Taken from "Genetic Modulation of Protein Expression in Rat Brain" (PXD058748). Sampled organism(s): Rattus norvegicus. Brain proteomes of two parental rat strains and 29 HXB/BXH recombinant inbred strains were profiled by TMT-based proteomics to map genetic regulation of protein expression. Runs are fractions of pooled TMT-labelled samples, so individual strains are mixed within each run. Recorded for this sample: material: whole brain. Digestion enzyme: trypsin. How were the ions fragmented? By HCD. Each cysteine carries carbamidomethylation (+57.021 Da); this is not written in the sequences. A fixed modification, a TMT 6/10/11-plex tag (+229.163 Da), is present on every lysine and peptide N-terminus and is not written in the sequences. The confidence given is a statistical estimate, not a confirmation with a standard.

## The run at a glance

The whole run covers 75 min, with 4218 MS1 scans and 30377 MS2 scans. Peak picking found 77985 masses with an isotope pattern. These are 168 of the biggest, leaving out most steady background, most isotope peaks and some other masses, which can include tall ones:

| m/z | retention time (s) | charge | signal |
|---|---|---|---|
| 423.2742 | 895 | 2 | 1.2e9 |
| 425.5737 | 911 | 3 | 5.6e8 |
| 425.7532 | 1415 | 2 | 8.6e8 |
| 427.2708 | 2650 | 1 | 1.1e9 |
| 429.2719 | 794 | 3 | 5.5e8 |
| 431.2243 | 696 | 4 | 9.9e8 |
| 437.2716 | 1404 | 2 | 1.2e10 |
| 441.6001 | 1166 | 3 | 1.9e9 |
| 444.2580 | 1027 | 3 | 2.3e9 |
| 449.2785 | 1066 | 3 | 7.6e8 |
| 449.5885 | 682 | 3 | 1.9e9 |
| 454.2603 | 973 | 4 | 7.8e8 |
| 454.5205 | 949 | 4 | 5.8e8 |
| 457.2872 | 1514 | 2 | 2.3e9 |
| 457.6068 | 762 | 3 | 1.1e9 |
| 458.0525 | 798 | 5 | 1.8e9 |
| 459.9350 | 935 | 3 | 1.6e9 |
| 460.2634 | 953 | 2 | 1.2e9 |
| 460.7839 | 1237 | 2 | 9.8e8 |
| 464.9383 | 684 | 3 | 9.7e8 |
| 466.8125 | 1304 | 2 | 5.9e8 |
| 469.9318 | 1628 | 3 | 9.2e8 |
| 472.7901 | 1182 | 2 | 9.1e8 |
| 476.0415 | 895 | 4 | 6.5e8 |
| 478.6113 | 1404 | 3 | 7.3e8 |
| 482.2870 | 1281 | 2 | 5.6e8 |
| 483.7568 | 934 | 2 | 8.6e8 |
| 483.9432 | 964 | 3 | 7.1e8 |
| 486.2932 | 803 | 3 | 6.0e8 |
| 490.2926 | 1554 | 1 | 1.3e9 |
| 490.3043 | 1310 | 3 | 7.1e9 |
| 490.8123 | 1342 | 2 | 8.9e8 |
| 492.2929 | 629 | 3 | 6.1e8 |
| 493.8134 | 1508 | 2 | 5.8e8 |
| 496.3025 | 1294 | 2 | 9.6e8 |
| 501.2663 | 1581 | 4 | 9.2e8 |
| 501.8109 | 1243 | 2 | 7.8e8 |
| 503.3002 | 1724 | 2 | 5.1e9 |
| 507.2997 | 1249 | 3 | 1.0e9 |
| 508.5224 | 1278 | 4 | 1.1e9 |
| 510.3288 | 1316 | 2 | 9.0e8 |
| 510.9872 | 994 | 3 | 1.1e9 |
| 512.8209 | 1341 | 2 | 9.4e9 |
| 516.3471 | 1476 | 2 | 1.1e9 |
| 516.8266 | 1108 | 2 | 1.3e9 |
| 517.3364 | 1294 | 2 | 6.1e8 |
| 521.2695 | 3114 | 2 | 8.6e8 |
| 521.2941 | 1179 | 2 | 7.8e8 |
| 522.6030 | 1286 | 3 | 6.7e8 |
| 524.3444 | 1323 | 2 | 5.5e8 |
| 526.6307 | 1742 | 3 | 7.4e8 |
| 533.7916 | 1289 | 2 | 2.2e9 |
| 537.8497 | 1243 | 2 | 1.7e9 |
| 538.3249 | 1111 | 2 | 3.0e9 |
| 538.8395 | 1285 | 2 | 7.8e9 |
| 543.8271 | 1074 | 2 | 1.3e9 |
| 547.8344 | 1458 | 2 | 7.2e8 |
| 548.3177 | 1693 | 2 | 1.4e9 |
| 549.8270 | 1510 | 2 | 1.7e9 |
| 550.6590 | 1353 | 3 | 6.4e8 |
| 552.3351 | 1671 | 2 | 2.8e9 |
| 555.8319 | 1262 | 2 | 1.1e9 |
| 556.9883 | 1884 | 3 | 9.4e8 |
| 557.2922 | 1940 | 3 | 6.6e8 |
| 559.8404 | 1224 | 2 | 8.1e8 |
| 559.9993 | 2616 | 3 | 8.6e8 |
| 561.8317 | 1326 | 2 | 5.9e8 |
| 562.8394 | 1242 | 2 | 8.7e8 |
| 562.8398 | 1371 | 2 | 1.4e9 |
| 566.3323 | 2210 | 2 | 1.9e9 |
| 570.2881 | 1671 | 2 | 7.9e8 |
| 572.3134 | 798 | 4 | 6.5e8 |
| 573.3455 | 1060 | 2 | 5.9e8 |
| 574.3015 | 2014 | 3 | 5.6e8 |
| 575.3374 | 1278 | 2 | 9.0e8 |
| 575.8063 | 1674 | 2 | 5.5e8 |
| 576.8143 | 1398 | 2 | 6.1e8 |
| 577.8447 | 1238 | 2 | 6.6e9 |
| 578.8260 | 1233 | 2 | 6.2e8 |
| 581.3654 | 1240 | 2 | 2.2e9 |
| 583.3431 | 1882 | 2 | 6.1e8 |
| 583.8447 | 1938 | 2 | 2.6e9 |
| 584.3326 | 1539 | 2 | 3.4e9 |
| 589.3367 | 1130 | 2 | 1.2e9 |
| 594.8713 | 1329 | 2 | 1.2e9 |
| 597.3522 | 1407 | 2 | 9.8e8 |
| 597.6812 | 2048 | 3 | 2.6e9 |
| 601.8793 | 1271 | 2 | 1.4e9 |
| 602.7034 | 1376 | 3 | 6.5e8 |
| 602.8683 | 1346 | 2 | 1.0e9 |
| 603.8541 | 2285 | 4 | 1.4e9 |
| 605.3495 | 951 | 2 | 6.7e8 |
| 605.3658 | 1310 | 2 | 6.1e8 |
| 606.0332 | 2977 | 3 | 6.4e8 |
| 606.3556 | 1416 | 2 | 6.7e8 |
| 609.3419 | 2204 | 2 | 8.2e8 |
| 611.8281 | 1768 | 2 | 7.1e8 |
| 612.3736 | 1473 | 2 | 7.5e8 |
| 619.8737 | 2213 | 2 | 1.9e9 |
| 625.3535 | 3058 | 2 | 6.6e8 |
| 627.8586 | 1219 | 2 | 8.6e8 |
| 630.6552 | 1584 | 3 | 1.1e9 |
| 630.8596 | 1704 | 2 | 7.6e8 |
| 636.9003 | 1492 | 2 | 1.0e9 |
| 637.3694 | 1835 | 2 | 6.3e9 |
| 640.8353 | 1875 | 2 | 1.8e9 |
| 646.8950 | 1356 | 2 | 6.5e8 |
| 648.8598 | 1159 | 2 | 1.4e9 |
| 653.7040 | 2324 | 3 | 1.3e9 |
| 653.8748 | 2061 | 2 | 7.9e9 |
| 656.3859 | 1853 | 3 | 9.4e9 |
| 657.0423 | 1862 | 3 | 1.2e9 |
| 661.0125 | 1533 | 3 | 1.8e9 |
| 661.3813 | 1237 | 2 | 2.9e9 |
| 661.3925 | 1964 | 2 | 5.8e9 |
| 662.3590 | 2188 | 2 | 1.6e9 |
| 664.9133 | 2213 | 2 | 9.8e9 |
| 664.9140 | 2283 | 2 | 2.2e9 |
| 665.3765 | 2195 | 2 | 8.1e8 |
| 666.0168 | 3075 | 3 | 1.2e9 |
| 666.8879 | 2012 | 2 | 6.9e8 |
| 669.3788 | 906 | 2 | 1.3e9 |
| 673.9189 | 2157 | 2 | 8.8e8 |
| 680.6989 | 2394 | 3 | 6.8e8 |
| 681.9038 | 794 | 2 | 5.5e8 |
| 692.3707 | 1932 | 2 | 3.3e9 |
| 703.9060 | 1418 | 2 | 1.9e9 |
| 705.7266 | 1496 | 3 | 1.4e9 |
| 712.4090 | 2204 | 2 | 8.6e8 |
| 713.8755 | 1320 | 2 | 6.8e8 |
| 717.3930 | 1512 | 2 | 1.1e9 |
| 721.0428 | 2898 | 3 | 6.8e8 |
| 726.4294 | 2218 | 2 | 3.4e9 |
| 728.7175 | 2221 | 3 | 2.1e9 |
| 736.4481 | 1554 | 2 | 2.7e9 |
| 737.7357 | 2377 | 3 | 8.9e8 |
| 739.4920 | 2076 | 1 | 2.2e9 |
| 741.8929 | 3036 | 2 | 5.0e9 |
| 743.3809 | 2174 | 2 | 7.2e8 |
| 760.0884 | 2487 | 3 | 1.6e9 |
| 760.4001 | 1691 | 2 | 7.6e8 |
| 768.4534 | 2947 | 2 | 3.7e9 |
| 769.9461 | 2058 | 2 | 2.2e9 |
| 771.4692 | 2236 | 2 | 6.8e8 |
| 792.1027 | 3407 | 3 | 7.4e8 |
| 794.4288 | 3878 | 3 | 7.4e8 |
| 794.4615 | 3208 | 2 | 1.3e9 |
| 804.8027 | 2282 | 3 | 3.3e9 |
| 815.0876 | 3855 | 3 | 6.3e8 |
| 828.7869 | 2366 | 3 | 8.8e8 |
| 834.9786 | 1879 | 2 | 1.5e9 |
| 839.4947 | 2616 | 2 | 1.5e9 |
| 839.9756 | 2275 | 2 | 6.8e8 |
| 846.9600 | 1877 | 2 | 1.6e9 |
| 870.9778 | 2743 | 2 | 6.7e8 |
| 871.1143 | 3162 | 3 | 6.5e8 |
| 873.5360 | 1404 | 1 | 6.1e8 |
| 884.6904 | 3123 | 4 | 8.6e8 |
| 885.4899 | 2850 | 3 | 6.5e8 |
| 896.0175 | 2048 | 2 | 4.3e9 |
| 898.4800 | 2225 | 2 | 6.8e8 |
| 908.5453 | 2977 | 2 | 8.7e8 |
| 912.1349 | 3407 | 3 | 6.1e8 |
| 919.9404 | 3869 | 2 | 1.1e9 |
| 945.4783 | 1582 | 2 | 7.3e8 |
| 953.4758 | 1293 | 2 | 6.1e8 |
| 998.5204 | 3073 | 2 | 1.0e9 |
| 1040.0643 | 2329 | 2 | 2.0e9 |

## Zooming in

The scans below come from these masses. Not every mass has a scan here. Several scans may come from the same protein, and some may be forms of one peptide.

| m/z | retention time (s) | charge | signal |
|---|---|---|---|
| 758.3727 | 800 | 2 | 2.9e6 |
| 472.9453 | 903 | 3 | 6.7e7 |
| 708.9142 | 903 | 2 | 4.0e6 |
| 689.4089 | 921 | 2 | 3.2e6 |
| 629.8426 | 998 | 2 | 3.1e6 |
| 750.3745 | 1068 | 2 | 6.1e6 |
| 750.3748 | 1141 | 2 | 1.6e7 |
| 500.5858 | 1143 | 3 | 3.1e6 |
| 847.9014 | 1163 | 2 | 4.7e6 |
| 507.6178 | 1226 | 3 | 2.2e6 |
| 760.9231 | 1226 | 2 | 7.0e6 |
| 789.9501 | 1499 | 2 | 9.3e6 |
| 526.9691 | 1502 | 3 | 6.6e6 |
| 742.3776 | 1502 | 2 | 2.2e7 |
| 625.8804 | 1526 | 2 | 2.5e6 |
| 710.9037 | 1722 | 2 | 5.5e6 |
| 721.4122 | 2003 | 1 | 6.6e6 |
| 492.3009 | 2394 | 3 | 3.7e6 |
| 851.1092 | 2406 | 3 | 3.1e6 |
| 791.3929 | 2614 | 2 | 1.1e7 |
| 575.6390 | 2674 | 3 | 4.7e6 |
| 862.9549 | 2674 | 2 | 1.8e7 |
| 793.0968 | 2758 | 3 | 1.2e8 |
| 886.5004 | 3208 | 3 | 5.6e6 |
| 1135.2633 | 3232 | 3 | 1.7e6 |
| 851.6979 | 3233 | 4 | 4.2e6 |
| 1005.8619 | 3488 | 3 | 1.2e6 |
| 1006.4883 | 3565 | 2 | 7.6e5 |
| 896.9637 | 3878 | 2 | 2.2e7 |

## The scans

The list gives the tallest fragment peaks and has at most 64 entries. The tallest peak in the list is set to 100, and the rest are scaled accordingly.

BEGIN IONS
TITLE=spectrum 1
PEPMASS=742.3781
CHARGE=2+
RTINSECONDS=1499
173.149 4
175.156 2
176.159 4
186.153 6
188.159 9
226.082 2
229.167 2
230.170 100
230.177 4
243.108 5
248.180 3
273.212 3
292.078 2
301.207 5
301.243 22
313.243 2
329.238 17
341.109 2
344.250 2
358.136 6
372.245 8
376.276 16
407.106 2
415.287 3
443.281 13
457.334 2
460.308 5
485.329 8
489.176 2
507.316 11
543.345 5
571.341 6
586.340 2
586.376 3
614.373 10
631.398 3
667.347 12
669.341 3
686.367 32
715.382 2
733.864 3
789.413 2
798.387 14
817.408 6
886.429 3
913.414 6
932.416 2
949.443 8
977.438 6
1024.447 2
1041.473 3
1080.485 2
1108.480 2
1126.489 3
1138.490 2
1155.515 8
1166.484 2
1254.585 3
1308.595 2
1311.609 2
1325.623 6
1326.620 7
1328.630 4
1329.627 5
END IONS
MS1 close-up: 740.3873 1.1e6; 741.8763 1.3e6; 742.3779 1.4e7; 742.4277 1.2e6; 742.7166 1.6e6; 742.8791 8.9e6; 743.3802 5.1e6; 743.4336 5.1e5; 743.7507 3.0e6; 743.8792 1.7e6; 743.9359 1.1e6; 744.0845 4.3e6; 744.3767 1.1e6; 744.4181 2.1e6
Fragment matches:
ion	m/z
y1+	376.28
y2+	507.32
y3+	667.35
y4+	798.39
y5+	913.41
y6+	1041.47
y7+	1155.52
b1+	329.24
b2+	443.28
b3+	571.34
b4+	686.37
b5+	817.41
b6+	977.44
b7+	1108.48
y6-NH3+	1024.45
y7-NH3+	1138.49
b4-NH3+	669.34
a1+	301.24
a2+	415.29
a3+	543.35
a5+	789.41
a6+	949.44
a7+	1080.49
p-NH3++	733.86
int(NQ)	243.11
int(MC)	292.08
int(NQD)	358.14
int(DMC)	407.11
int(NQDM)	489.18
cleaved tag	230.17
Proposed sequence: VNQDMCMK (confidence 99%)
Protein: Lambda-crystallin homolog (Cryl1, Q811X6)

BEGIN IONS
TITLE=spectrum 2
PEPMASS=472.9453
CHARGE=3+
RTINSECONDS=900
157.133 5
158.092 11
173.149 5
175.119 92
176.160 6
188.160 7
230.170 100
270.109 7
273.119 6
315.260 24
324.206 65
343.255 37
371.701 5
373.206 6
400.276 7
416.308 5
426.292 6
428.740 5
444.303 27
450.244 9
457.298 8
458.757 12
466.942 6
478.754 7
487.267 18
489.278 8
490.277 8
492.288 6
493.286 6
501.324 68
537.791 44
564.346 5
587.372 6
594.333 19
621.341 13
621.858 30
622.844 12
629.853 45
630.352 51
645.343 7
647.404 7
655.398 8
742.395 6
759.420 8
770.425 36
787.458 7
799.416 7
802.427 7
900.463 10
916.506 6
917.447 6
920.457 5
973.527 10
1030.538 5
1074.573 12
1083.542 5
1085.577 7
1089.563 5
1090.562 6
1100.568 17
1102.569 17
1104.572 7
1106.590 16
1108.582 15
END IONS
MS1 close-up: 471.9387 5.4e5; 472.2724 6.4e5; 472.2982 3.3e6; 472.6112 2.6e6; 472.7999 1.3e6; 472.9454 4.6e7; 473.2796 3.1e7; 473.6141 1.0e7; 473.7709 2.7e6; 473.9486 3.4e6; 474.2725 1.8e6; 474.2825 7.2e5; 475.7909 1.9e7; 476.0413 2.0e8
Fragment matches:
ion	m/z
y1+	175.12
y3+	647.40
y3++	324.21
y6+	916.51
y6++	458.76
y7+	973.53
y7++	487.27
y8+	1074.57
y8++	537.79
b1+	343.26
b2+	444.30
b3+	501.32
b5+	655.40
b6+	770.43
b7++	564.35
b8++	621.86
y1-NH3+	158.09
y2-NH3+	273.12
y4-NH3++	373.21
y5-NH3+	802.43
y6-NH3++	450.24
y7-NH3++	478.75
b2-H2O+	426.29
a1+	315.26
a2+	416.31
p-H2O+++	466.94
int(PGD)	270.11
int(GDKD)	645.34
int(PGDKD)	742.40
cleaved tag	230.17
Proposed sequence: LTGPGDKDR (confidence 99%)
Protein: Liprin-alpha-3 (Ppfia3, Q91Z79)

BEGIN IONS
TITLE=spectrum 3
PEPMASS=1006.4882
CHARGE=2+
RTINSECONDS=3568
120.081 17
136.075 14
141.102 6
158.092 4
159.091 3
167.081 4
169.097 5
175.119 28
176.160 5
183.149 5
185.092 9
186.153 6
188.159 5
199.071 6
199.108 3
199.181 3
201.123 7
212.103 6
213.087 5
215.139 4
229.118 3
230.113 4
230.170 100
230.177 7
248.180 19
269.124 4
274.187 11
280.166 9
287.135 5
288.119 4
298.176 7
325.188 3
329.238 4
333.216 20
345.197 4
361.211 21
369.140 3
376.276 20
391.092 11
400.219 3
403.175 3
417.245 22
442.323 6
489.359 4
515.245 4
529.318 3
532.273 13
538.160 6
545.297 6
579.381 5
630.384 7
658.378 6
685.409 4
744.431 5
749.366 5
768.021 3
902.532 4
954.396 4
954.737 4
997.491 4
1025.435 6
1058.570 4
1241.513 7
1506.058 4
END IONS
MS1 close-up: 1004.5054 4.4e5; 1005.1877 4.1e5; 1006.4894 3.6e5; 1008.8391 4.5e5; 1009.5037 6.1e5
Fragment matches:
ion	m/z
y1+	175.12
y3+	417.25
y4+	532.27
y7+	954.40
y8+	1025.44
y10+	1241.51
b1+	361.21
b3+	545.30
b4+	658.38
b8+	1058.57
y1-NH3+	158.09
y2-NH3+	287.14
y3-NH3+	400.22
y4-NH3+	515.25
a1+	333.22
a4+	630.38
p-H2O++	997.49
int(PSL-H2O)	280.17
int(SEA)	288.12
int(PSL)	298.18
int(CDD)	391.09
int(FCDD)	538.16
Imm-F	120.08
cleaved tag	230.17
Proposed sequence: MPSLLSEAFCDDLER (confidence 99%)
Protein: Apoptosis-associated tyrosine kinase (Aatk, A0ABK0M0C0)

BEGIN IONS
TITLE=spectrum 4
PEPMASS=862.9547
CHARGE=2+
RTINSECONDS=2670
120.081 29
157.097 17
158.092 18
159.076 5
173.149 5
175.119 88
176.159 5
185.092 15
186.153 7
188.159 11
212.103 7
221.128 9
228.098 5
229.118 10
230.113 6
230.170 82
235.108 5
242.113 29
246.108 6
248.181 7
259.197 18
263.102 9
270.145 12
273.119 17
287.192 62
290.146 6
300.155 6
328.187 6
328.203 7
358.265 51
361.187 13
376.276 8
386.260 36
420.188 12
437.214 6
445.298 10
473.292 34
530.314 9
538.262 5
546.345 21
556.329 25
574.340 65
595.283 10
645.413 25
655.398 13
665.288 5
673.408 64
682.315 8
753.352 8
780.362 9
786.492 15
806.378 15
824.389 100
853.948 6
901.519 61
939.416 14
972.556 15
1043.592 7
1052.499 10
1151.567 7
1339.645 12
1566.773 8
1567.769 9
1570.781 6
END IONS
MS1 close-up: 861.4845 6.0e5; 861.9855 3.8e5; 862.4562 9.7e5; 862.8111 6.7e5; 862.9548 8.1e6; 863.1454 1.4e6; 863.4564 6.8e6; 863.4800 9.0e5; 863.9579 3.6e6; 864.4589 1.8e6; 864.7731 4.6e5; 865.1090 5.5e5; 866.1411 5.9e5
Fragment matches:
ion	m/z
y1+	175.12
y2+	290.15
y3+	437.21
y4+	538.26
y5+	595.28
y6+	682.32
y7+	753.35
y8+	824.39
y9+	939.42
y10+	1052.50
y11+	1151.57
y13+	1339.65
b1+	287.19
b2+	386.26
b3+	473.29
b4+	574.34
b5+	673.41
b6+	786.49
b7+	901.52
b8+	972.56
b9+	1043.59
y1-NH3+	158.09
y2-NH3+	273.12
y3-NH3+	420.19
y6-NH3+	665.29
y8-H2O+	806.38
b4-H2O+	556.33
b5-H2O+	655.40
a1+	259.20
a2+	358.27
a3+	445.30
a4+	546.35
a5+	645.41
p-H2O++	853.95
int(AS)	159.08
int(AAS-H2O)	212.10
int(SGT-H2O)	228.10
int(ID)	229.12
int(AAS)	230.11
int(FD-CO)	235.11
int(SGT)	246.11
int(FD)	263.10
int(IDA)	300.16
int(VID)	328.19
Imm-F	120.08
cleaved tag	230.17
Proposed sequence: GVSTVIDAASGTFDR (confidence 99%)
Protein: BCAS3 microtubule associated cell migration factor (Bcas3, A0A8I6GK77)

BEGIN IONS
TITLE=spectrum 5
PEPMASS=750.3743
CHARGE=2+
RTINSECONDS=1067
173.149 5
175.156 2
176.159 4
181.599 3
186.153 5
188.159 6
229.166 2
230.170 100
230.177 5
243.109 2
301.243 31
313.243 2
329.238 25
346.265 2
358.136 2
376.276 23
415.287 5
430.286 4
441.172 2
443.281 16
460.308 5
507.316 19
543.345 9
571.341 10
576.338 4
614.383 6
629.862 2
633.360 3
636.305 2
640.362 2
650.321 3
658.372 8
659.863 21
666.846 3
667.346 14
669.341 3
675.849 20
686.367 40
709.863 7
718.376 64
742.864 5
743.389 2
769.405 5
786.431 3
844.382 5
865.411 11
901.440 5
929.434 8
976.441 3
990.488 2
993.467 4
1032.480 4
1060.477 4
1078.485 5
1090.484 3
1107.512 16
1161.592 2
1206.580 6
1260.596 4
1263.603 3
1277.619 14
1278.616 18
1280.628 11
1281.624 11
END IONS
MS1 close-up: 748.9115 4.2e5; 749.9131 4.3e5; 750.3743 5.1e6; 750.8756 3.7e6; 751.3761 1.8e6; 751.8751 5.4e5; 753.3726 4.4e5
Against scan 1, this peptide measures about 15.99 Da heavier. The peaks in common include that scan's b1+, b2+, b3+, b4+, y1+, y2+ and y3+.
Fragment matches:
ion	m/z
y1+	376.28
y2+	507.32
y3+	667.35
b1+	329.24
b2+	443.28
b3+	571.34
b4+	686.37
y3-NH3+	650.32
y5-CH4SO+	865.41
y6-CH4SO+	993.47
y7-CH4SO+	1107.51
b4-NH3+	669.34
b5-CH4SO+	769.41
b6-CH4SO+	929.43
b7-CH4SO+	1060.48
a1+	301.24
a2+	415.29
a3+	543.35
a4+	658.37
p-CH4SO++	718.38
int(NQD)	358.14
cleaved tag	230.17
Proposed sequence: VNQDM[+15.9949]CMK (confidence 99%)
Protein: Lambda-crystallin homolog (Cryl1, Q811X6)

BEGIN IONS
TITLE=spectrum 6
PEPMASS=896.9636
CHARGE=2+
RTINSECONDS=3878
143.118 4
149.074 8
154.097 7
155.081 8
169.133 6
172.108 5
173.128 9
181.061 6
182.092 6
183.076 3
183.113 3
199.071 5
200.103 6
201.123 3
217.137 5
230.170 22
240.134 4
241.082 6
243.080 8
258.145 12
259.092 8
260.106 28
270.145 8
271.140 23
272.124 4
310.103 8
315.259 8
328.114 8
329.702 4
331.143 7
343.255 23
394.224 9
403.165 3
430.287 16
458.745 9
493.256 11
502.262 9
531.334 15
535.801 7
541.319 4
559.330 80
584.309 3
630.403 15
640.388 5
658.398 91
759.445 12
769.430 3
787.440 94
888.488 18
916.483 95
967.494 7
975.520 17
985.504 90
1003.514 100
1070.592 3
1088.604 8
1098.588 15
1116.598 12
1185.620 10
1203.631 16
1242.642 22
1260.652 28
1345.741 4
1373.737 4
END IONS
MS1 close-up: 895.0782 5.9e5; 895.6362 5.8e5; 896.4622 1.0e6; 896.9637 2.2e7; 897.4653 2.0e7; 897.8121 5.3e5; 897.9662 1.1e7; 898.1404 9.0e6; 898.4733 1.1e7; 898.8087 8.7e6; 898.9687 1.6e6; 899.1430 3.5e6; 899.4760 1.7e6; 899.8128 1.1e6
Fragment matches:
ion	m/z
b1+	343.26
b2+	430.29
b3+	559.33
b4+	658.40
b5+	787.44
b6+	916.48
b7+	1003.51
b8+	1116.60
b9+	1203.63
b10+	1260.65
b11+	1373.74
y3-H2O+	271.14
y3-NH3+	272.12
y4-NH3+	403.17
b3-H2O+	541.32
b4-H2O+	640.39
b5-H2O+	769.43
b7-H2O+	985.50
b8-H2O+	1098.59
b9-H2O+	1185.62
b10-H2O+	1242.64
a1+	315.26
a3+	531.33
a4+	630.40
a5+	759.45
a6+	888.49
a7+	975.52
a8+	1088.60
a11+	1345.74
int(QA-CO)	172.11
int(SI-CO)	173.13
int(SI-H2O)	183.11
int(QA)	200.10
int(SI)	201.12
int(ISG-H2O)	240.13
int(EE-H2O)	241.08
int(ISG)	258.15
int(EE)	259.09
int(MQ)	260.11
int(MQA)	331.14
cleaved tag	230.17
Proposed sequence: LSEVEESISGLMQAA (confidence 99%)
Protein: COMM domain-containing protein 1 (rCG_23272, A6JQ61)

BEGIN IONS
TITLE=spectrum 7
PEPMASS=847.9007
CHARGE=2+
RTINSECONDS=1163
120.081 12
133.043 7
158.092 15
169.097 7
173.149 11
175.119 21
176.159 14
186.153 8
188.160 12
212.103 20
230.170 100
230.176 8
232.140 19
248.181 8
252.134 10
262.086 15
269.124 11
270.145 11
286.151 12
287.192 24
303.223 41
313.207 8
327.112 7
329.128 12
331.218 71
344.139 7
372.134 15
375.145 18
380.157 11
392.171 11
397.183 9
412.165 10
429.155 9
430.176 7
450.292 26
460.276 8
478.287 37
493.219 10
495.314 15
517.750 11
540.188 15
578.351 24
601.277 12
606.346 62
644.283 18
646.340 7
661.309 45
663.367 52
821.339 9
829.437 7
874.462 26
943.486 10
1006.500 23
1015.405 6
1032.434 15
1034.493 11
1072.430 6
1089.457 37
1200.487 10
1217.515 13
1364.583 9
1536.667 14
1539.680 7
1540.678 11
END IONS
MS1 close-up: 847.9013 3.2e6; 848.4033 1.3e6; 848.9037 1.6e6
Fragment matches:
ion	m/z
y1+	175.12
y2+	232.14
y3+	392.17
y4+	493.22
y6+	661.31
y7+	821.34
y9+	1032.43
y10+	1089.46
y11+	1217.52
y12+	1364.58
b1+	331.22
b2+	478.29
b3+	606.35
b4+	663.37
b6+	874.46
b7+	1034.49
y1-NH3+	158.09
y3-NH3+	375.15
y6-NH3+	644.28
y9-NH3+	1015.41
y10-NH3+	1072.43
y11-NH3+	1200.49
b2-H2O+	460.28
b4-NH3+	646.34
a1+	303.22
a2+	450.29
a3+	578.35
a7+	1006.50
int(PA)	169.10
int(PN)	212.10
int(PAT-H2O)	252.13
int(TC)	262.09
int(GPN)	269.12
int(PAT)	270.15
int(CPA)	329.13
int(PNC)	372.13
int(QGPN)	397.18
int(GPNC)	429.16
int(CPAT)	430.18
Imm-F	120.08
Imm-C(cam)	133.04
cleaved tag	230.17
Proposed sequence: TFQGPNCPATCGR (confidence 99%)
Protein: Angio-associated, migratory cell protein (Aamp, G3V7V2)

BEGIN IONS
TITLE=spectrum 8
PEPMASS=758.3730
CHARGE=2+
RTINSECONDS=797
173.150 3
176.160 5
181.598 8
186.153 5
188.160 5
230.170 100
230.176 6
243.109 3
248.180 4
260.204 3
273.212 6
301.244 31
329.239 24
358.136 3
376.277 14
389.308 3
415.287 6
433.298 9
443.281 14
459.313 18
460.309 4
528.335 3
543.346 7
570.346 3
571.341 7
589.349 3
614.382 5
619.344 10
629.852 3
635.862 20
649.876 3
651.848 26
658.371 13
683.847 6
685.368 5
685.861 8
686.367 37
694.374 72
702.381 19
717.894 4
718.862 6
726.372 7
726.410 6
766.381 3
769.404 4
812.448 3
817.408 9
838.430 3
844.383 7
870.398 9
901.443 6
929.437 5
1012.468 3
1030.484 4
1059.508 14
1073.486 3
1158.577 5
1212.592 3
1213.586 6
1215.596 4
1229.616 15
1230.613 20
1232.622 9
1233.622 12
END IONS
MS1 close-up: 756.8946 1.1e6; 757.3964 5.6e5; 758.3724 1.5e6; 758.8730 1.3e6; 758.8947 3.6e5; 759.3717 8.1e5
Compared with scan 5, this peptide measures about 16.00 Da heavier. The peaks in common include that scan's b1+, b2+, b3+, b4+ and y1+.
Fragment matches:
ion	m/z
y1+	376.28
b1+	329.24
b2+	443.28
b3+	571.34
b4+	686.37
y2-CH4SO+	459.31
y3-CH4SO+	619.34
y4-CH4SO+	766.38
b5-CH4SO+	769.40
b6-CH4SO+	929.44
a1+	301.24
a2+	415.29
a3+	543.35
a4+	658.37
p-CH4SO++	726.37
int(NQD)	358.14
cleaved tag	230.17
Proposed sequence: VNQDM[+15.9949]CM[+15.9949]K (confidence 99%)
Protein: Lambda-crystallin homolog (Cryl1, Q811X6)

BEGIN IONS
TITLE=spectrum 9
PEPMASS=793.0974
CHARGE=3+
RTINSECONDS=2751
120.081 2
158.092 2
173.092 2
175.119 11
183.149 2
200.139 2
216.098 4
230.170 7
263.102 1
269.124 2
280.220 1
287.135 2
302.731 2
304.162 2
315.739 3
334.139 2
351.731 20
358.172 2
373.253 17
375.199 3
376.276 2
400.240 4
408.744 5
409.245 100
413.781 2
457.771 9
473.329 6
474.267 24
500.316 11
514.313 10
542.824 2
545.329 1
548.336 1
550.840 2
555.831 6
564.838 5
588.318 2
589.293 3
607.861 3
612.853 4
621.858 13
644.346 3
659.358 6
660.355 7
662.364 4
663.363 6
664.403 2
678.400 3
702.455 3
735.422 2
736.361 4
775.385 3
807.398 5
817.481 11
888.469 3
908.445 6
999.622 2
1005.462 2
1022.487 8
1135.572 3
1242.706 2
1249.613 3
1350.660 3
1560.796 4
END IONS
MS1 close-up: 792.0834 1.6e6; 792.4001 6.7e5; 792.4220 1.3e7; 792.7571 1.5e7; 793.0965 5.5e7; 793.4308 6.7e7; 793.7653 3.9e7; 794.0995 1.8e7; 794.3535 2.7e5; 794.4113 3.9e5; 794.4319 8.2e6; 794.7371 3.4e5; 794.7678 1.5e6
Fragment matches:
ion	m/z
y1+	175.12
y2+	304.16
y3+	375.20
y4+	474.27
y5+	589.29
y6+	736.36
y7+	807.40
y8+	908.45
y9+	1022.49
y10+	1135.57
y11+	1249.61
y12+	1350.66
y14+	1560.80
b2+	702.46
b2++	351.73
b3+	817.48
b3++	409.25
b4++	457.77
b5++	514.31
b6++	564.84
b7+	1242.71
b7++	621.86
b8++	678.40
b9++	735.42
y1-NH3+	158.09
y2-NH3+	287.14
y3-NH3+	358.17
y9-NH3+	1005.46
b3-H2O++	400.24
b6-H2O++	555.83
b7-H2O++	612.85
int(TA)	173.09
int(TN)	216.10
int(FD)	263.10
int(AFD)	334.14
Imm-F	120.08
cleaved tag	230.17
Proposed sequence: KDDPLTNLNTAFDVAER (confidence 99%)
Protein: Alpha-actinin-1 (Actn1, Q9Z1P2)

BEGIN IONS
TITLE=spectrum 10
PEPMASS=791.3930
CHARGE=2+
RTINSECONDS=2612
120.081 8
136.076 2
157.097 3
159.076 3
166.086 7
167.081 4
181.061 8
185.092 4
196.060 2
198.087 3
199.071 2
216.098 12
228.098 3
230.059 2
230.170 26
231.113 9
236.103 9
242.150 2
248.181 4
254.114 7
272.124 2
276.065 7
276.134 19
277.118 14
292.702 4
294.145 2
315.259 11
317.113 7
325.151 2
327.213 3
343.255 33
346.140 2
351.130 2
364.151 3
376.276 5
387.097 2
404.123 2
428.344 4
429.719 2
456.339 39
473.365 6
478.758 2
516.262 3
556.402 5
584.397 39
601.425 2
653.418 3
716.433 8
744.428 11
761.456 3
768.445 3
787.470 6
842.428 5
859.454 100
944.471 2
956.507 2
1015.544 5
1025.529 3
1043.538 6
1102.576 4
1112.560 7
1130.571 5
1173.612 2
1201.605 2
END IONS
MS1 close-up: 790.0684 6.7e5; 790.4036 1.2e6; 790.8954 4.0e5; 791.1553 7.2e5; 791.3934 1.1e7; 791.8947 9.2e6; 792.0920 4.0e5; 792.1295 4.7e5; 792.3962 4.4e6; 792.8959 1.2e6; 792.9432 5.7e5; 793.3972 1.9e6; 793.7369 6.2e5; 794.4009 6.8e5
Fragment matches:
ion	m/z
y1+	166.09
y2+	294.15
b1+	343.26
b2+	456.34
b3+	584.40
b4+	744.43
b5+	859.45
b6+	956.51
b7+	1043.54
b8+	1130.57
b9+	1201.61
y2-H2O+	276.13
y2-NH3+	277.12
y3-NH3+	364.15
b5-NH3+	842.43
b7-H2O+	1025.53
b8-H2O+	1112.56
a1+	315.26
a2+	428.34
a3+	556.40
a4+	716.43
a7+	1015.54
a8+	1102.58
a9+	1173.61
int(PS-CO)	157.10
int(SA)	159.08
int(PS-H2O)	167.08
int(PS)	185.09
int(SQ-H2O)	198.09
int(SQ)	216.10
int(LQ)	242.15
int(PSS-H2O)	254.11
int(PSS)	272.12
int(CD)	276.07
int(QCD)	404.12
Imm-F	120.08
cleaved tag	230.17
Proposed sequence: LLQCDPSSASQF (confidence 99%)
Protein: Neuron-specific calcium-binding protein hippocalcin (Hpca, P84076) (or a close relative)

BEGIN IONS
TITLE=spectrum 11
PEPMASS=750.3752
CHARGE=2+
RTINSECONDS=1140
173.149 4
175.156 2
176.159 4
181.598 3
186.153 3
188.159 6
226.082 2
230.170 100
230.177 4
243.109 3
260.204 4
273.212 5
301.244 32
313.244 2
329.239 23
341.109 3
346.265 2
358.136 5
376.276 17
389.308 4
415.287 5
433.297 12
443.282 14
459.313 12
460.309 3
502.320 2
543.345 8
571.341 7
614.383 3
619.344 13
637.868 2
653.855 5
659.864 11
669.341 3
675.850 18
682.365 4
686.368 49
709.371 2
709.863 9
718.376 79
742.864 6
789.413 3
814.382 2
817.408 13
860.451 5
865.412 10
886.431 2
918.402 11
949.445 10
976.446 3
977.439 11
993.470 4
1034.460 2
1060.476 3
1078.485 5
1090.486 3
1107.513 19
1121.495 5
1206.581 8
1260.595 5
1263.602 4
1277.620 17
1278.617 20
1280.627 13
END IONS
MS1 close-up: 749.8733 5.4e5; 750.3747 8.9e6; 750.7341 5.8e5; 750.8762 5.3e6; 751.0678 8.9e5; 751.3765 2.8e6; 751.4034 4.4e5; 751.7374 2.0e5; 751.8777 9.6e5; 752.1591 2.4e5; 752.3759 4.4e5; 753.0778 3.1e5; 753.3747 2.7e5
Same precursor as scan 5. A modification may sit on another residue here, which would move the fragments between the two sites. The peaks in common include scan 5's b1+, b2+, b3+, b4+ and y1+.
Fragment matches:
ion	m/z
y1+	376.28
y4+	814.38
b1+	329.24
b2+	443.28
b3+	571.34
b4+	686.37
b5+	817.41
b6+	977.44
y2-CH4SO+	459.31
y3-CH4SO+	619.34
y5-CH4SO+	865.41
y6-CH4SO+	993.47
y7-CH4SO+	1107.51
b4-NH3+	669.34
b7-CH4SO+	1060.48
a1+	301.24
a2+	415.29
a3+	543.35
a5+	789.41
a6+	949.45
p-CH4SO++	718.38
int(NQD)	358.14
cleaved tag	230.17
Proposed sequence: VNQDMCM[+15.9949]K (confidence 99%)
Protein: Lambda-crystallin homolog (Cryl1, Q811X6)

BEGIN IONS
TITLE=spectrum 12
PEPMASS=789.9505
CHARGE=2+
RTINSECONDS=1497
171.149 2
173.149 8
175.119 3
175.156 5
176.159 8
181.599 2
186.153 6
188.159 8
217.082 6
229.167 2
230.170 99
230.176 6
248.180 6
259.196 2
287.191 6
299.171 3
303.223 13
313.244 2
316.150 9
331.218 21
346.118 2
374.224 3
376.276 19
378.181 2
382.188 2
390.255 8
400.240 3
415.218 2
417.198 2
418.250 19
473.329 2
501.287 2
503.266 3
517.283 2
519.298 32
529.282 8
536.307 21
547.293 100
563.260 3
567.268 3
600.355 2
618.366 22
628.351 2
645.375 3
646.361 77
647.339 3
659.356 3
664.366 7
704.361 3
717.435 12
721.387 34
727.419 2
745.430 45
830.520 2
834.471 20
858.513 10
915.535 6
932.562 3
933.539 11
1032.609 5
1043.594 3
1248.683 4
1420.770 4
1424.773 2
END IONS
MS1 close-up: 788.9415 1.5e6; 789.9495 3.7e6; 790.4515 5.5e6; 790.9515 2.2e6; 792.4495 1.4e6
Fragment matches:
ion	m/z
y1+	376.28
y2+	536.31
y3+	664.37
y4+	721.39
y5+	834.47
y6+	933.54
y7+	1032.61
y9+	1248.68
b1+	331.22
b2+	418.25
b3+	547.29
b4+	646.36
b5+	745.43
b6+	858.51
b7+	915.54
b8+	1043.59
y3-NH3+	647.34
y4-NH3+	704.36
b2-H2O+	400.24
b3-H2O+	529.28
b4-H2O+	628.35
b5-H2O+	727.42
a1+	303.22
a2+	390.26
a3+	519.30
a4+	618.37
a5+	717.44
a6+	830.52
int(SE)	217.08
int(IGQ)	299.17
int(SEV)	316.15
int(GQC)	346.12
int(SEVV)	415.22
cleaved tag	230.17
Proposed sequence: TSEVVIGQCK (confidence 99%)
Protein: Histidine-rich glycoprotein (Hrg, Q99PS8)

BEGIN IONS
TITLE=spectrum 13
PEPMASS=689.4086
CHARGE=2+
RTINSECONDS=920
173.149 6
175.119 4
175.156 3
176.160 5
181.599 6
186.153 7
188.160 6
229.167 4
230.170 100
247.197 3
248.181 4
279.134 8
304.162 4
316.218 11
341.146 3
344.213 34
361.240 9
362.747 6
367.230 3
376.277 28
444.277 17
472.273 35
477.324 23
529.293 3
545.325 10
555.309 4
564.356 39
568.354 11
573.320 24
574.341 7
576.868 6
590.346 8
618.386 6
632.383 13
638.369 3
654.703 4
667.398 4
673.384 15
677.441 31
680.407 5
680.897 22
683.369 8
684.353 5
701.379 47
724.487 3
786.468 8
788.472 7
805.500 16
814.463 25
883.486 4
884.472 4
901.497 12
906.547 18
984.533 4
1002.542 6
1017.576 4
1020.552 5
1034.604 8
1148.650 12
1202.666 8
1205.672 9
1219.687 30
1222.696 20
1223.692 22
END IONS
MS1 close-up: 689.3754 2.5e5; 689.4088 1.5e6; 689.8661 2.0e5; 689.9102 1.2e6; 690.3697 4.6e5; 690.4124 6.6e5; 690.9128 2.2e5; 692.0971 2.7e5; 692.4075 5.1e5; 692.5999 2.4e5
Fragment matches:
ion	m/z
y1+	376.28
y2+	477.32
y3+	564.36
y4+	677.44
y5+	805.50
y6+	906.55
y7+	1034.60
b1+	344.21
b2+	472.27
b3+	573.32
b4+	701.38
b5+	814.46
b6+	901.50
b7+	1002.54
y5-NH3+	788.47
y7-NH3+	1017.58
b3-H2O+	555.31
b4-H2O+	683.37
b4-NH3+	684.35
b6-H2O+	883.49
b6-NH3+	884.47
b7-H2O+	984.53
a1+	316.22
a2+	444.28
a3+	545.33
a4+	673.38
a5+	786.47
p-H2O++	680.41
p-NH3++	680.90
cleaved tag	230.17
Proposed sequence: NQTQLSTK (confidence 99%)
Protein: Serine/threonine-protein kinase 10 (Stk10, E9PTG8)

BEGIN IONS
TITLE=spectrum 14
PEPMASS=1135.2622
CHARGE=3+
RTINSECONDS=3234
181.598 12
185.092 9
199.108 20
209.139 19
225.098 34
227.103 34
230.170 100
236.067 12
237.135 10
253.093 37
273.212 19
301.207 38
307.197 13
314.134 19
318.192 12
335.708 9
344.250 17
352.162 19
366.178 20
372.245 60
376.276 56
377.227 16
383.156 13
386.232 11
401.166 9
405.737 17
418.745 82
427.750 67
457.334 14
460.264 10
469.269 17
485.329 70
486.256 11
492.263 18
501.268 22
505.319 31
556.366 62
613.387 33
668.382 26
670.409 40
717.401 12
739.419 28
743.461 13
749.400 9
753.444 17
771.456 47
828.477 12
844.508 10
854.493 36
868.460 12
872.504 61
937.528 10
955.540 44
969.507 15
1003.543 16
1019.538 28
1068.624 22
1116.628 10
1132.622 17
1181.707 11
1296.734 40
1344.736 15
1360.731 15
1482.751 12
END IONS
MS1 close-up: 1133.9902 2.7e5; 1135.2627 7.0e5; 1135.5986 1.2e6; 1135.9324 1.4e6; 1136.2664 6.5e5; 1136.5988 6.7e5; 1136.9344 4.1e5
Fragment matches:
ion	m/z
y1+	376.28
y2+	505.32
y3+	668.38
y4+	739.42
y5+	868.46
y6+	969.51
y11+	1482.75
b1+	301.21
b2+	372.25
b3+	485.33
b4+	556.37
b5+	613.39
b6+	670.41
b7+	771.46
b8+	872.50
b9+	1019.54
b10+	1132.62
b12+	1360.73
b13++	749.40
b7-H2O+	753.44
b8-H2O+	854.49
b9-CH4SO+	955.54
b10-CH4SO+	1068.62
b11-CH4SO+	1181.71
b12-CH4SO+	1296.73
a1+	273.21
a2+	344.25
a3+	457.33
a7+	743.46
a8+	844.51
int(PE-CO)	199.11
int(HV-CO)	209.14
int(DH-CO)	225.10
int(PE)	227.10
int(HV)	237.14
int(DH)	253.09
int(PES)	314.13
int(DHV)	352.16
int(IDH)	366.18
int(PESS)	401.17
cleaved tag	230.17
Proposed sequence: AALAGGTTM[+15.9949]IIDHVVPEPESSLTEAYEK (confidence 99%)
Protein: Dihydropyrimidinase-related protein 3 (Dpysl3, Q62952)

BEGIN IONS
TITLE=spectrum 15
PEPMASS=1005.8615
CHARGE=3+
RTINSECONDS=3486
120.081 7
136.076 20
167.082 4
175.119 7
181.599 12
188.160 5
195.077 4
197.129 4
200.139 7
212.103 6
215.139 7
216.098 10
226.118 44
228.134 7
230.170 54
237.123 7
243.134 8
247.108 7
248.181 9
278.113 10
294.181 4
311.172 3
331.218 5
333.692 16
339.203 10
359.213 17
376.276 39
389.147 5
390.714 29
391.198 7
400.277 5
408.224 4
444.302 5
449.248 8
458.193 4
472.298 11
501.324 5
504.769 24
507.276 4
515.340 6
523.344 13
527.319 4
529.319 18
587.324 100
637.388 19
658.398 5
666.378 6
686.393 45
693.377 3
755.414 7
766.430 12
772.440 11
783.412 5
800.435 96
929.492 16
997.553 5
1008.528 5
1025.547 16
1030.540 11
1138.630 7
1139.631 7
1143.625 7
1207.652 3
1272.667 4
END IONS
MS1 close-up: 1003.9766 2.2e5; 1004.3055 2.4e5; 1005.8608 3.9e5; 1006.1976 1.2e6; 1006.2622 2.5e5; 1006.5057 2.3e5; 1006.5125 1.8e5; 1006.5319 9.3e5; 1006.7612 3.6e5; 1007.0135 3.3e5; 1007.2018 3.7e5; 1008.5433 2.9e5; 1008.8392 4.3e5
Fragment matches:
ion	m/z
y1+	376.28
y2+	523.34
y3+	637.39
y4+	766.43
y5+	929.49
y6+	1030.54
y7+	1143.63
y8+	1272.67
y9++	693.38
b1+	359.21
b2+	472.30
b3+	587.32
b4+	686.39
b5+	800.44
b7+	1025.55
b8+	1138.63
b5-NH3+	783.41
b7-NH3+	1008.53
b9-H2O+	1207.65
a1+	331.22
a2+	444.30
a4+	658.40
a5+	772.44
a7+	997.55
int(LT-H2O)	197.13
int(NL-CO)	200.14
int(NP)	212.10
int(LT)	215.14
int(SQ)	216.10
int(PQ)	226.12
int(NL)	228.13
int(LE)	243.13
int(YN)	278.11
int(VNP)	311.17
int(PQL)	339.20
int(YNL)	391.20
Imm-F	120.08
Imm-Y	136.08
cleaved tag	230.17
b8+ M+1	1139.63
Proposed sequence: ELDVNPQLSQYNLELTYENFK (confidence 99%)
Protein: tRNA (guanine(37)-N1)-methyltransferase (Trmt5, A6HC55)

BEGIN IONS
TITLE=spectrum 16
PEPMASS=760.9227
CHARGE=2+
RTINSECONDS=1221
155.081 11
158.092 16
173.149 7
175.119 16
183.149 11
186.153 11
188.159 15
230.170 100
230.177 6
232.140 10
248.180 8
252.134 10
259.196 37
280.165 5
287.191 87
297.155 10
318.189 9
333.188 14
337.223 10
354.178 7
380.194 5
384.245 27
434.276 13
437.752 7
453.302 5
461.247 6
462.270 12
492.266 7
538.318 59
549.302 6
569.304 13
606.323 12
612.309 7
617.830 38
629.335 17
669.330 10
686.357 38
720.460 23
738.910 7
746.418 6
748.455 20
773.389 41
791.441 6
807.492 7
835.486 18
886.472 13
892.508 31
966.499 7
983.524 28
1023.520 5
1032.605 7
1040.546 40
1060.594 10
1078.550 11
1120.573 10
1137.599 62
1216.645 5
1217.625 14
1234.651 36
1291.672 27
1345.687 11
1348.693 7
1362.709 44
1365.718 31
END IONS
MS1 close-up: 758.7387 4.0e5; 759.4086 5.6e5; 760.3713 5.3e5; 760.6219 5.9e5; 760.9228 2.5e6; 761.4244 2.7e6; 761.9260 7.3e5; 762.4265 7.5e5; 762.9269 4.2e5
Fragment matches:
ion	m/z
y1+	175.12
y2+	232.14
y3+	333.19
y4+	461.25
y6+	629.34
y7+	686.36
y8+	773.39
y9+	886.47
y10+	983.52
y10++	492.27
y11+	1040.55
y12+	1137.60
y12++	569.30
y13+	1234.65
y13++	617.83
b1+	287.19
b2+	384.25
b4+	538.32
b6+	748.46
b7+	835.49
b8+	892.51
b10+	1060.59
y1-NH3+	158.09
y6-NH3+	612.31
y7-NH3+	669.33
y10-NH3+	966.50
y11-NH3+	1023.52
y12-NH3+	1120.57
y13-H2O+	1216.65
y13-NH3+	1217.63
a1+	259.20
a3+	453.30
a6+	720.46
a7+	807.49
a10+	1032.61
int(PG)	155.08
int(PPG)	252.13
int(PAQ)	297.16
int(GPAQ)	354.18
int(PPGPL)	462.27
int(PPGPLS)	549.30
cleaved tag	230.17
Proposed sequence: GPPGPLSGPAQTGR (confidence 99%)
Protein: Apoptosis-associated tyrosine kinase (Aatk, A0ABK0M0C0)

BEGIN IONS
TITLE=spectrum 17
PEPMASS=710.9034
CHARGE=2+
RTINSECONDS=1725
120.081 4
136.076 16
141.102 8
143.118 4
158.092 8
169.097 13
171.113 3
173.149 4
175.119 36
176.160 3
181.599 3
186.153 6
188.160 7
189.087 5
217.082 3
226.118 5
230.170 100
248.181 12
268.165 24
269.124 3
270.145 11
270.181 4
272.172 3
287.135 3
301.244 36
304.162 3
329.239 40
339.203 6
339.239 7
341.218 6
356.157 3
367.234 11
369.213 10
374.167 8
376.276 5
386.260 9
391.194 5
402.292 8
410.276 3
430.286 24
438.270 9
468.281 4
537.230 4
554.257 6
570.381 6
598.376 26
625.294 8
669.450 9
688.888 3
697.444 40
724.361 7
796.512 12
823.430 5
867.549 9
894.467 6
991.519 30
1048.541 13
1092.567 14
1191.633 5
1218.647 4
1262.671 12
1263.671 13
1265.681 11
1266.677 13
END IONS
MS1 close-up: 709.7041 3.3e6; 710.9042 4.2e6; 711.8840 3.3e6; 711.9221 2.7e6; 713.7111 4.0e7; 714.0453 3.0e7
Fragment matches:
ion	m/z
y1+	175.12
y2+	304.16
y3+	391.19
y4+	554.26
y5+	625.29
y6+	724.36
y7+	823.43
y8+	894.47
y9+	991.52
y10+	1092.57
b1+	329.24
b2+	430.29
b4+	598.38
b5+	697.44
b6+	796.51
b7+	867.55
y1-NH3+	158.09
y2-NH3+	287.14
y3-NH3+	374.17
y4-NH3+	537.23
a1+	301.24
a2+	402.29
a4+	570.38
a5+	669.45
int(PA-CO)	141.10
int(AV-CO)	143.12
int(PA)	169.10
int(AV)	171.11
int(SE-CO)	189.09
int(SE)	217.08
int(PAV)	268.17
int(TPA)	270.15
int(AVV)	270.18
int(AVVA)	341.22
int(PAVV)	367.23
int(TPAV)	369.21
int(PAVVA)	438.27
Imm-Y	136.08
cleaved tag	230.17
Proposed sequence: VTPAVVAYSER (confidence 99%)
Protein: Heat shock 70 kDa protein 14 (Hspa14, Q6AYB4)

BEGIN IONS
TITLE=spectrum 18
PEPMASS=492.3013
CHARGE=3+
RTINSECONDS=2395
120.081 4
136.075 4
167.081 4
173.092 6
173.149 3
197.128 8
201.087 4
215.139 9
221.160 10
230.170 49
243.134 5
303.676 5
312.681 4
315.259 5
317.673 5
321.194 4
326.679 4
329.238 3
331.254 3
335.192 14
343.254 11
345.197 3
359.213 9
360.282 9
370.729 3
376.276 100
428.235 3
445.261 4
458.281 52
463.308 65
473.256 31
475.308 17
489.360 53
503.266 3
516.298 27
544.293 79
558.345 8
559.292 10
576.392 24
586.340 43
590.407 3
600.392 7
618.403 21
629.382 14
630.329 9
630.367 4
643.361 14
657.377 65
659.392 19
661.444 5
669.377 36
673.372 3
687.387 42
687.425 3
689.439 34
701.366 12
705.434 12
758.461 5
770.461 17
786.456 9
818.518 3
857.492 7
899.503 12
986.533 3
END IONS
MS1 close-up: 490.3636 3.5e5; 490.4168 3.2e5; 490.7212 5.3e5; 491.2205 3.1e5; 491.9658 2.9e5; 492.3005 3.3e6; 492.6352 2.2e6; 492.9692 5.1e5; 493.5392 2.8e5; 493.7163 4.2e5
Fragment matches:
ion	m/z
y1+	376.28
y2+	489.36
y3+	618.40
y4+	689.44
b1+	343.25
b2+	458.28
b3+	586.34
b4+	687.39
b5+	786.46
b6+	857.49
b7+	986.53
y3-H2O+	600.39
b4-H2O+	669.38
a1+	315.26
a3+	558.35
a4+	659.39
a5+	758.46
int(AE-CO)	173.09
int(AE)	201.09
int(EL-CO)	215.14
int(EL)	243.13
cleaved tag	230.17
Proposed sequence: LDQTVAELK (confidence 99%)
Protein: Tubulin-specific chaperone cofactor E-like protein (Tbcel, Q5PQJ7)

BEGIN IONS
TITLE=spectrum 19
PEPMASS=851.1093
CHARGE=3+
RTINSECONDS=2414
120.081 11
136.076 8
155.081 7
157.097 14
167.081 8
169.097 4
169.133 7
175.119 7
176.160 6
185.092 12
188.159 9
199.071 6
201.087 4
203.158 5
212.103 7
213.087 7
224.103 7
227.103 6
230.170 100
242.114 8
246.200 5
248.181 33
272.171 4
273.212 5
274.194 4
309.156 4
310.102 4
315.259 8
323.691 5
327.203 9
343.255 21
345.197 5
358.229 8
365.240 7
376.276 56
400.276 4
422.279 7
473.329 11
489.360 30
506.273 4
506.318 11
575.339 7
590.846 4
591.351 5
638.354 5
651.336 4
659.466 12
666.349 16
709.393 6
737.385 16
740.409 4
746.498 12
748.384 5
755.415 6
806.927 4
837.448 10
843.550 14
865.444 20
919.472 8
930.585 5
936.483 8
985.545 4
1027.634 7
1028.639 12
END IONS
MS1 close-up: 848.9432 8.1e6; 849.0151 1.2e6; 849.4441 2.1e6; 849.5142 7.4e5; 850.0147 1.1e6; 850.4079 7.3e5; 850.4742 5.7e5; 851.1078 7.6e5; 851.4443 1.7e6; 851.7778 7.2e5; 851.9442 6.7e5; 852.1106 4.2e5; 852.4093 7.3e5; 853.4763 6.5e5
Fragment matches:
ion	m/z
y1+	376.28
y2+	489.36
y4+	659.47
y5+	746.50
y6+	843.55
y6++	422.28
y7+	930.59
y8+	1027.63
b1+	343.26
b2+	506.32
b3+	666.35
b4+	737.39
b5+	865.44
b6+	936.48
y5-NH3++	365.24
a1+	315.26
a3+	638.35
a4+	709.39
a5+	837.45
int(PSG-H2O)	224.10
int(PSG)	242.11
Imm-Y	136.08
cleaved tag	230.17
Proposed sequence: LYCAQAEGGSEEPSPSGILK (confidence 99%)
Protein: Band 3 anion transport protein (Slc4a1, P23562)

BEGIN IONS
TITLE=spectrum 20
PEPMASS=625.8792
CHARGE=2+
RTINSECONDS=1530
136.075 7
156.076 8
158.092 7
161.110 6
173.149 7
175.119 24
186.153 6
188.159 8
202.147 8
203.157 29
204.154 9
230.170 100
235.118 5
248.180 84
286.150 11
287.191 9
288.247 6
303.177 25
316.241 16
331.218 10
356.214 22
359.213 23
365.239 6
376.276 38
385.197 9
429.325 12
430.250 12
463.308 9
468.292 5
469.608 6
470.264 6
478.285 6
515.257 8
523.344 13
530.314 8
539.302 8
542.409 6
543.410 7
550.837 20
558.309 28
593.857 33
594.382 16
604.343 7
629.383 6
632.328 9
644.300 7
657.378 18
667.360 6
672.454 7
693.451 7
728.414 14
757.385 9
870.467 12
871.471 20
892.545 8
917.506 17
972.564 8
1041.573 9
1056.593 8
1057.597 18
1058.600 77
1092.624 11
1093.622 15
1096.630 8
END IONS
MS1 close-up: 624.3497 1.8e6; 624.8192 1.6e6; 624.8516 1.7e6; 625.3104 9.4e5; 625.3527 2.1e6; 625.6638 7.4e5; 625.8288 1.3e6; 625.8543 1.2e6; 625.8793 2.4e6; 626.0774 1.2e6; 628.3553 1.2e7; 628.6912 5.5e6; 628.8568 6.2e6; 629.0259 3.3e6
Fragment matches:
ion	m/z
y1+	376.28
y2+	523.34
y3+	594.38
y4+	693.45
y6+	892.55
b1+	359.21
b2+	430.25
b3+	558.31
b4+	657.38
b5+	728.41
a1+	331.22
a3+	530.31
a4+	629.38
cleaved tag	230.17
Proposed sequence: EAQVAFK (confidence 99%)
Protein: Coiled-coil domain containing 137 (Ccdc137, A0A8I5Y5F8)

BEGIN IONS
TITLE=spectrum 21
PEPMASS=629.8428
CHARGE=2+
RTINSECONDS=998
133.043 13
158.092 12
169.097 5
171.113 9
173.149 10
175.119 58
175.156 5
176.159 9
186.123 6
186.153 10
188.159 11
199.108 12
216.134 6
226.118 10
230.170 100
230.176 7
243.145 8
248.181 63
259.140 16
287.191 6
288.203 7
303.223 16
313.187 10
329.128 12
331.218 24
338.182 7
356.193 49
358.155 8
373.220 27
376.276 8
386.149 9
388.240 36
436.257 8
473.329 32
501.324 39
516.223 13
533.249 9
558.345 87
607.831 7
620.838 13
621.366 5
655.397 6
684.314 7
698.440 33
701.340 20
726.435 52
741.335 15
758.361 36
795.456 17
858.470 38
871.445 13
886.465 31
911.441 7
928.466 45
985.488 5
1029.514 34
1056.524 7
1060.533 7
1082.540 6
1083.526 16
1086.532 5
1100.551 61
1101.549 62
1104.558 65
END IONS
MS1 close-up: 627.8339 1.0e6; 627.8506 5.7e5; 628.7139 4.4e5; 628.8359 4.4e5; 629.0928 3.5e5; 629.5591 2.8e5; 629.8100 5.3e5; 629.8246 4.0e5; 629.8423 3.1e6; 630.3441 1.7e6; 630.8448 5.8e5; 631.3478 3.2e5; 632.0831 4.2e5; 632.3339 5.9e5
Fragment matches:
ion	m/z
y1+	175.12
y7+	701.34
y8+	758.36
y9+	871.45
b1+	287.19
b2+	388.24
b3+	501.32
b4+	558.35
b5+	655.40
y1-NH3+	158.09
y7-NH3+	684.31
y8-NH3+	741.34
b7-CH4SO+	795.46
a3+	473.33
p-H2O++	620.84
int(GAP)	226.12
cleaved tag	230.17
Proposed sequence: GTLGPM[+15.9949]GAPGR (confidence 98%)
Protein: Collagen alpha-1(XXVII) chain (Col27a1, Q80ZF0)

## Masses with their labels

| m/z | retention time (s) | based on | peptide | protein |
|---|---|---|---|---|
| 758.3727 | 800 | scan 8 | VNQDM[+15.9949]CM[+15.9949]K | Cryl1 |
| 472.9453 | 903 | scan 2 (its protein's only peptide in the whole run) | LTGPGDKDR | Ppfia3 (rests on one peptide) |
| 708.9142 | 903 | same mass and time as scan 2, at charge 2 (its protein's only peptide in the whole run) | LTGPGDKDR | Ppfia3 (rests on one peptide) |
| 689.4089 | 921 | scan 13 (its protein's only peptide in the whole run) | NQTQLSTK | Stk10 (rests on one peptide) |
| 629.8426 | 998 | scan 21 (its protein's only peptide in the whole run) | GTLGPM[+15.9949]GAPGR | Col27a1 (rests on one peptide) |
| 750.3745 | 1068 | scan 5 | VNQDM[+15.9949]CMK | Cryl1 |
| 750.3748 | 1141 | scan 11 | VNQDMCM[+15.9949]K | Cryl1 |
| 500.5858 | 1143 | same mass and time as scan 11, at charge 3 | VNQDMCM[+15.9949]K | Cryl1 |
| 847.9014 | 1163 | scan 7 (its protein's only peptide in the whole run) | TFQGPNCPATCGR | Aamp (rests on one peptide) |
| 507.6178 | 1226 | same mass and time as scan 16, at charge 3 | GPPGPLSGPAQTGR | Aatk |
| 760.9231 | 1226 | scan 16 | GPPGPLSGPAQTGR | Aatk |
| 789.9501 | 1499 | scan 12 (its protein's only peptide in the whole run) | TSEVVIGQCK | Hrg (rests on one peptide) |
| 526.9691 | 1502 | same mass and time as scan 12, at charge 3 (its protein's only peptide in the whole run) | TSEVVIGQCK | Hrg (rests on one peptide) |
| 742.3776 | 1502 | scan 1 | VNQDMCMK | Cryl1 |
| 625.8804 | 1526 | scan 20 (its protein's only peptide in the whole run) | EAQVAFK | Ccdc137 (rests on one peptide) |
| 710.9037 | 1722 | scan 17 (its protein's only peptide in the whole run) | VTPAVVAYSER | Hspa14 (rests on one peptide) |
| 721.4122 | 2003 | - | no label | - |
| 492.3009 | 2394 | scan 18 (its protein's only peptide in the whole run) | LDQTVAELK | Tbcel (rests on one peptide) |
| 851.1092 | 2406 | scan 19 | LYCAQAEGGSEEPSPSGILK | Slc4a1 |
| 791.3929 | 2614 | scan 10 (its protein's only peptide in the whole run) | LLQCDPSSASQF | Hpca (or a close relative) (rests on one peptide) |
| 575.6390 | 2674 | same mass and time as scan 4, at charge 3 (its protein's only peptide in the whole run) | GVSTVIDAASGTFDR | Bcas3 (rests on one peptide) |
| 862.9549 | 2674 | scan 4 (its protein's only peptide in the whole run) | GVSTVIDAASGTFDR | Bcas3 (rests on one peptide) |
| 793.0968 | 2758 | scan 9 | KDDPLTNLNTAFDVAER | Actn1 |
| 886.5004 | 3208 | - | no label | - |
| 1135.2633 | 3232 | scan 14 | AALAGGTTM[+15.9949]IIDHVVPEPESSLTEAYEK | Dpysl3 |
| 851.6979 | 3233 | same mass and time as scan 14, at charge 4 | AALAGGTTM[+15.9949]IIDHVVPEPESSLTEAYEK | Dpysl3 |
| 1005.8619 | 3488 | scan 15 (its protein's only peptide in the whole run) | ELDVNPQLSQYNLELTYENFK | Trmt5 (rests on one peptide) |
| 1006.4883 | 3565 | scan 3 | MPSLLSEAFCDDLER | Aatk |
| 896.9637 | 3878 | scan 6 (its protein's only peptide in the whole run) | LSEVEESISGLMQAA | COMM domain-containing protein 1 (A6JQ61) (rests on one peptide) |

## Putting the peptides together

- Scans 3 and 16: 2 peptides of Apoptosis-associated tyrosine kinase (Aatk, A0ABK0M0C0). These scans cover residues 1117-1130 and 1210-1224 of its 1400 residues.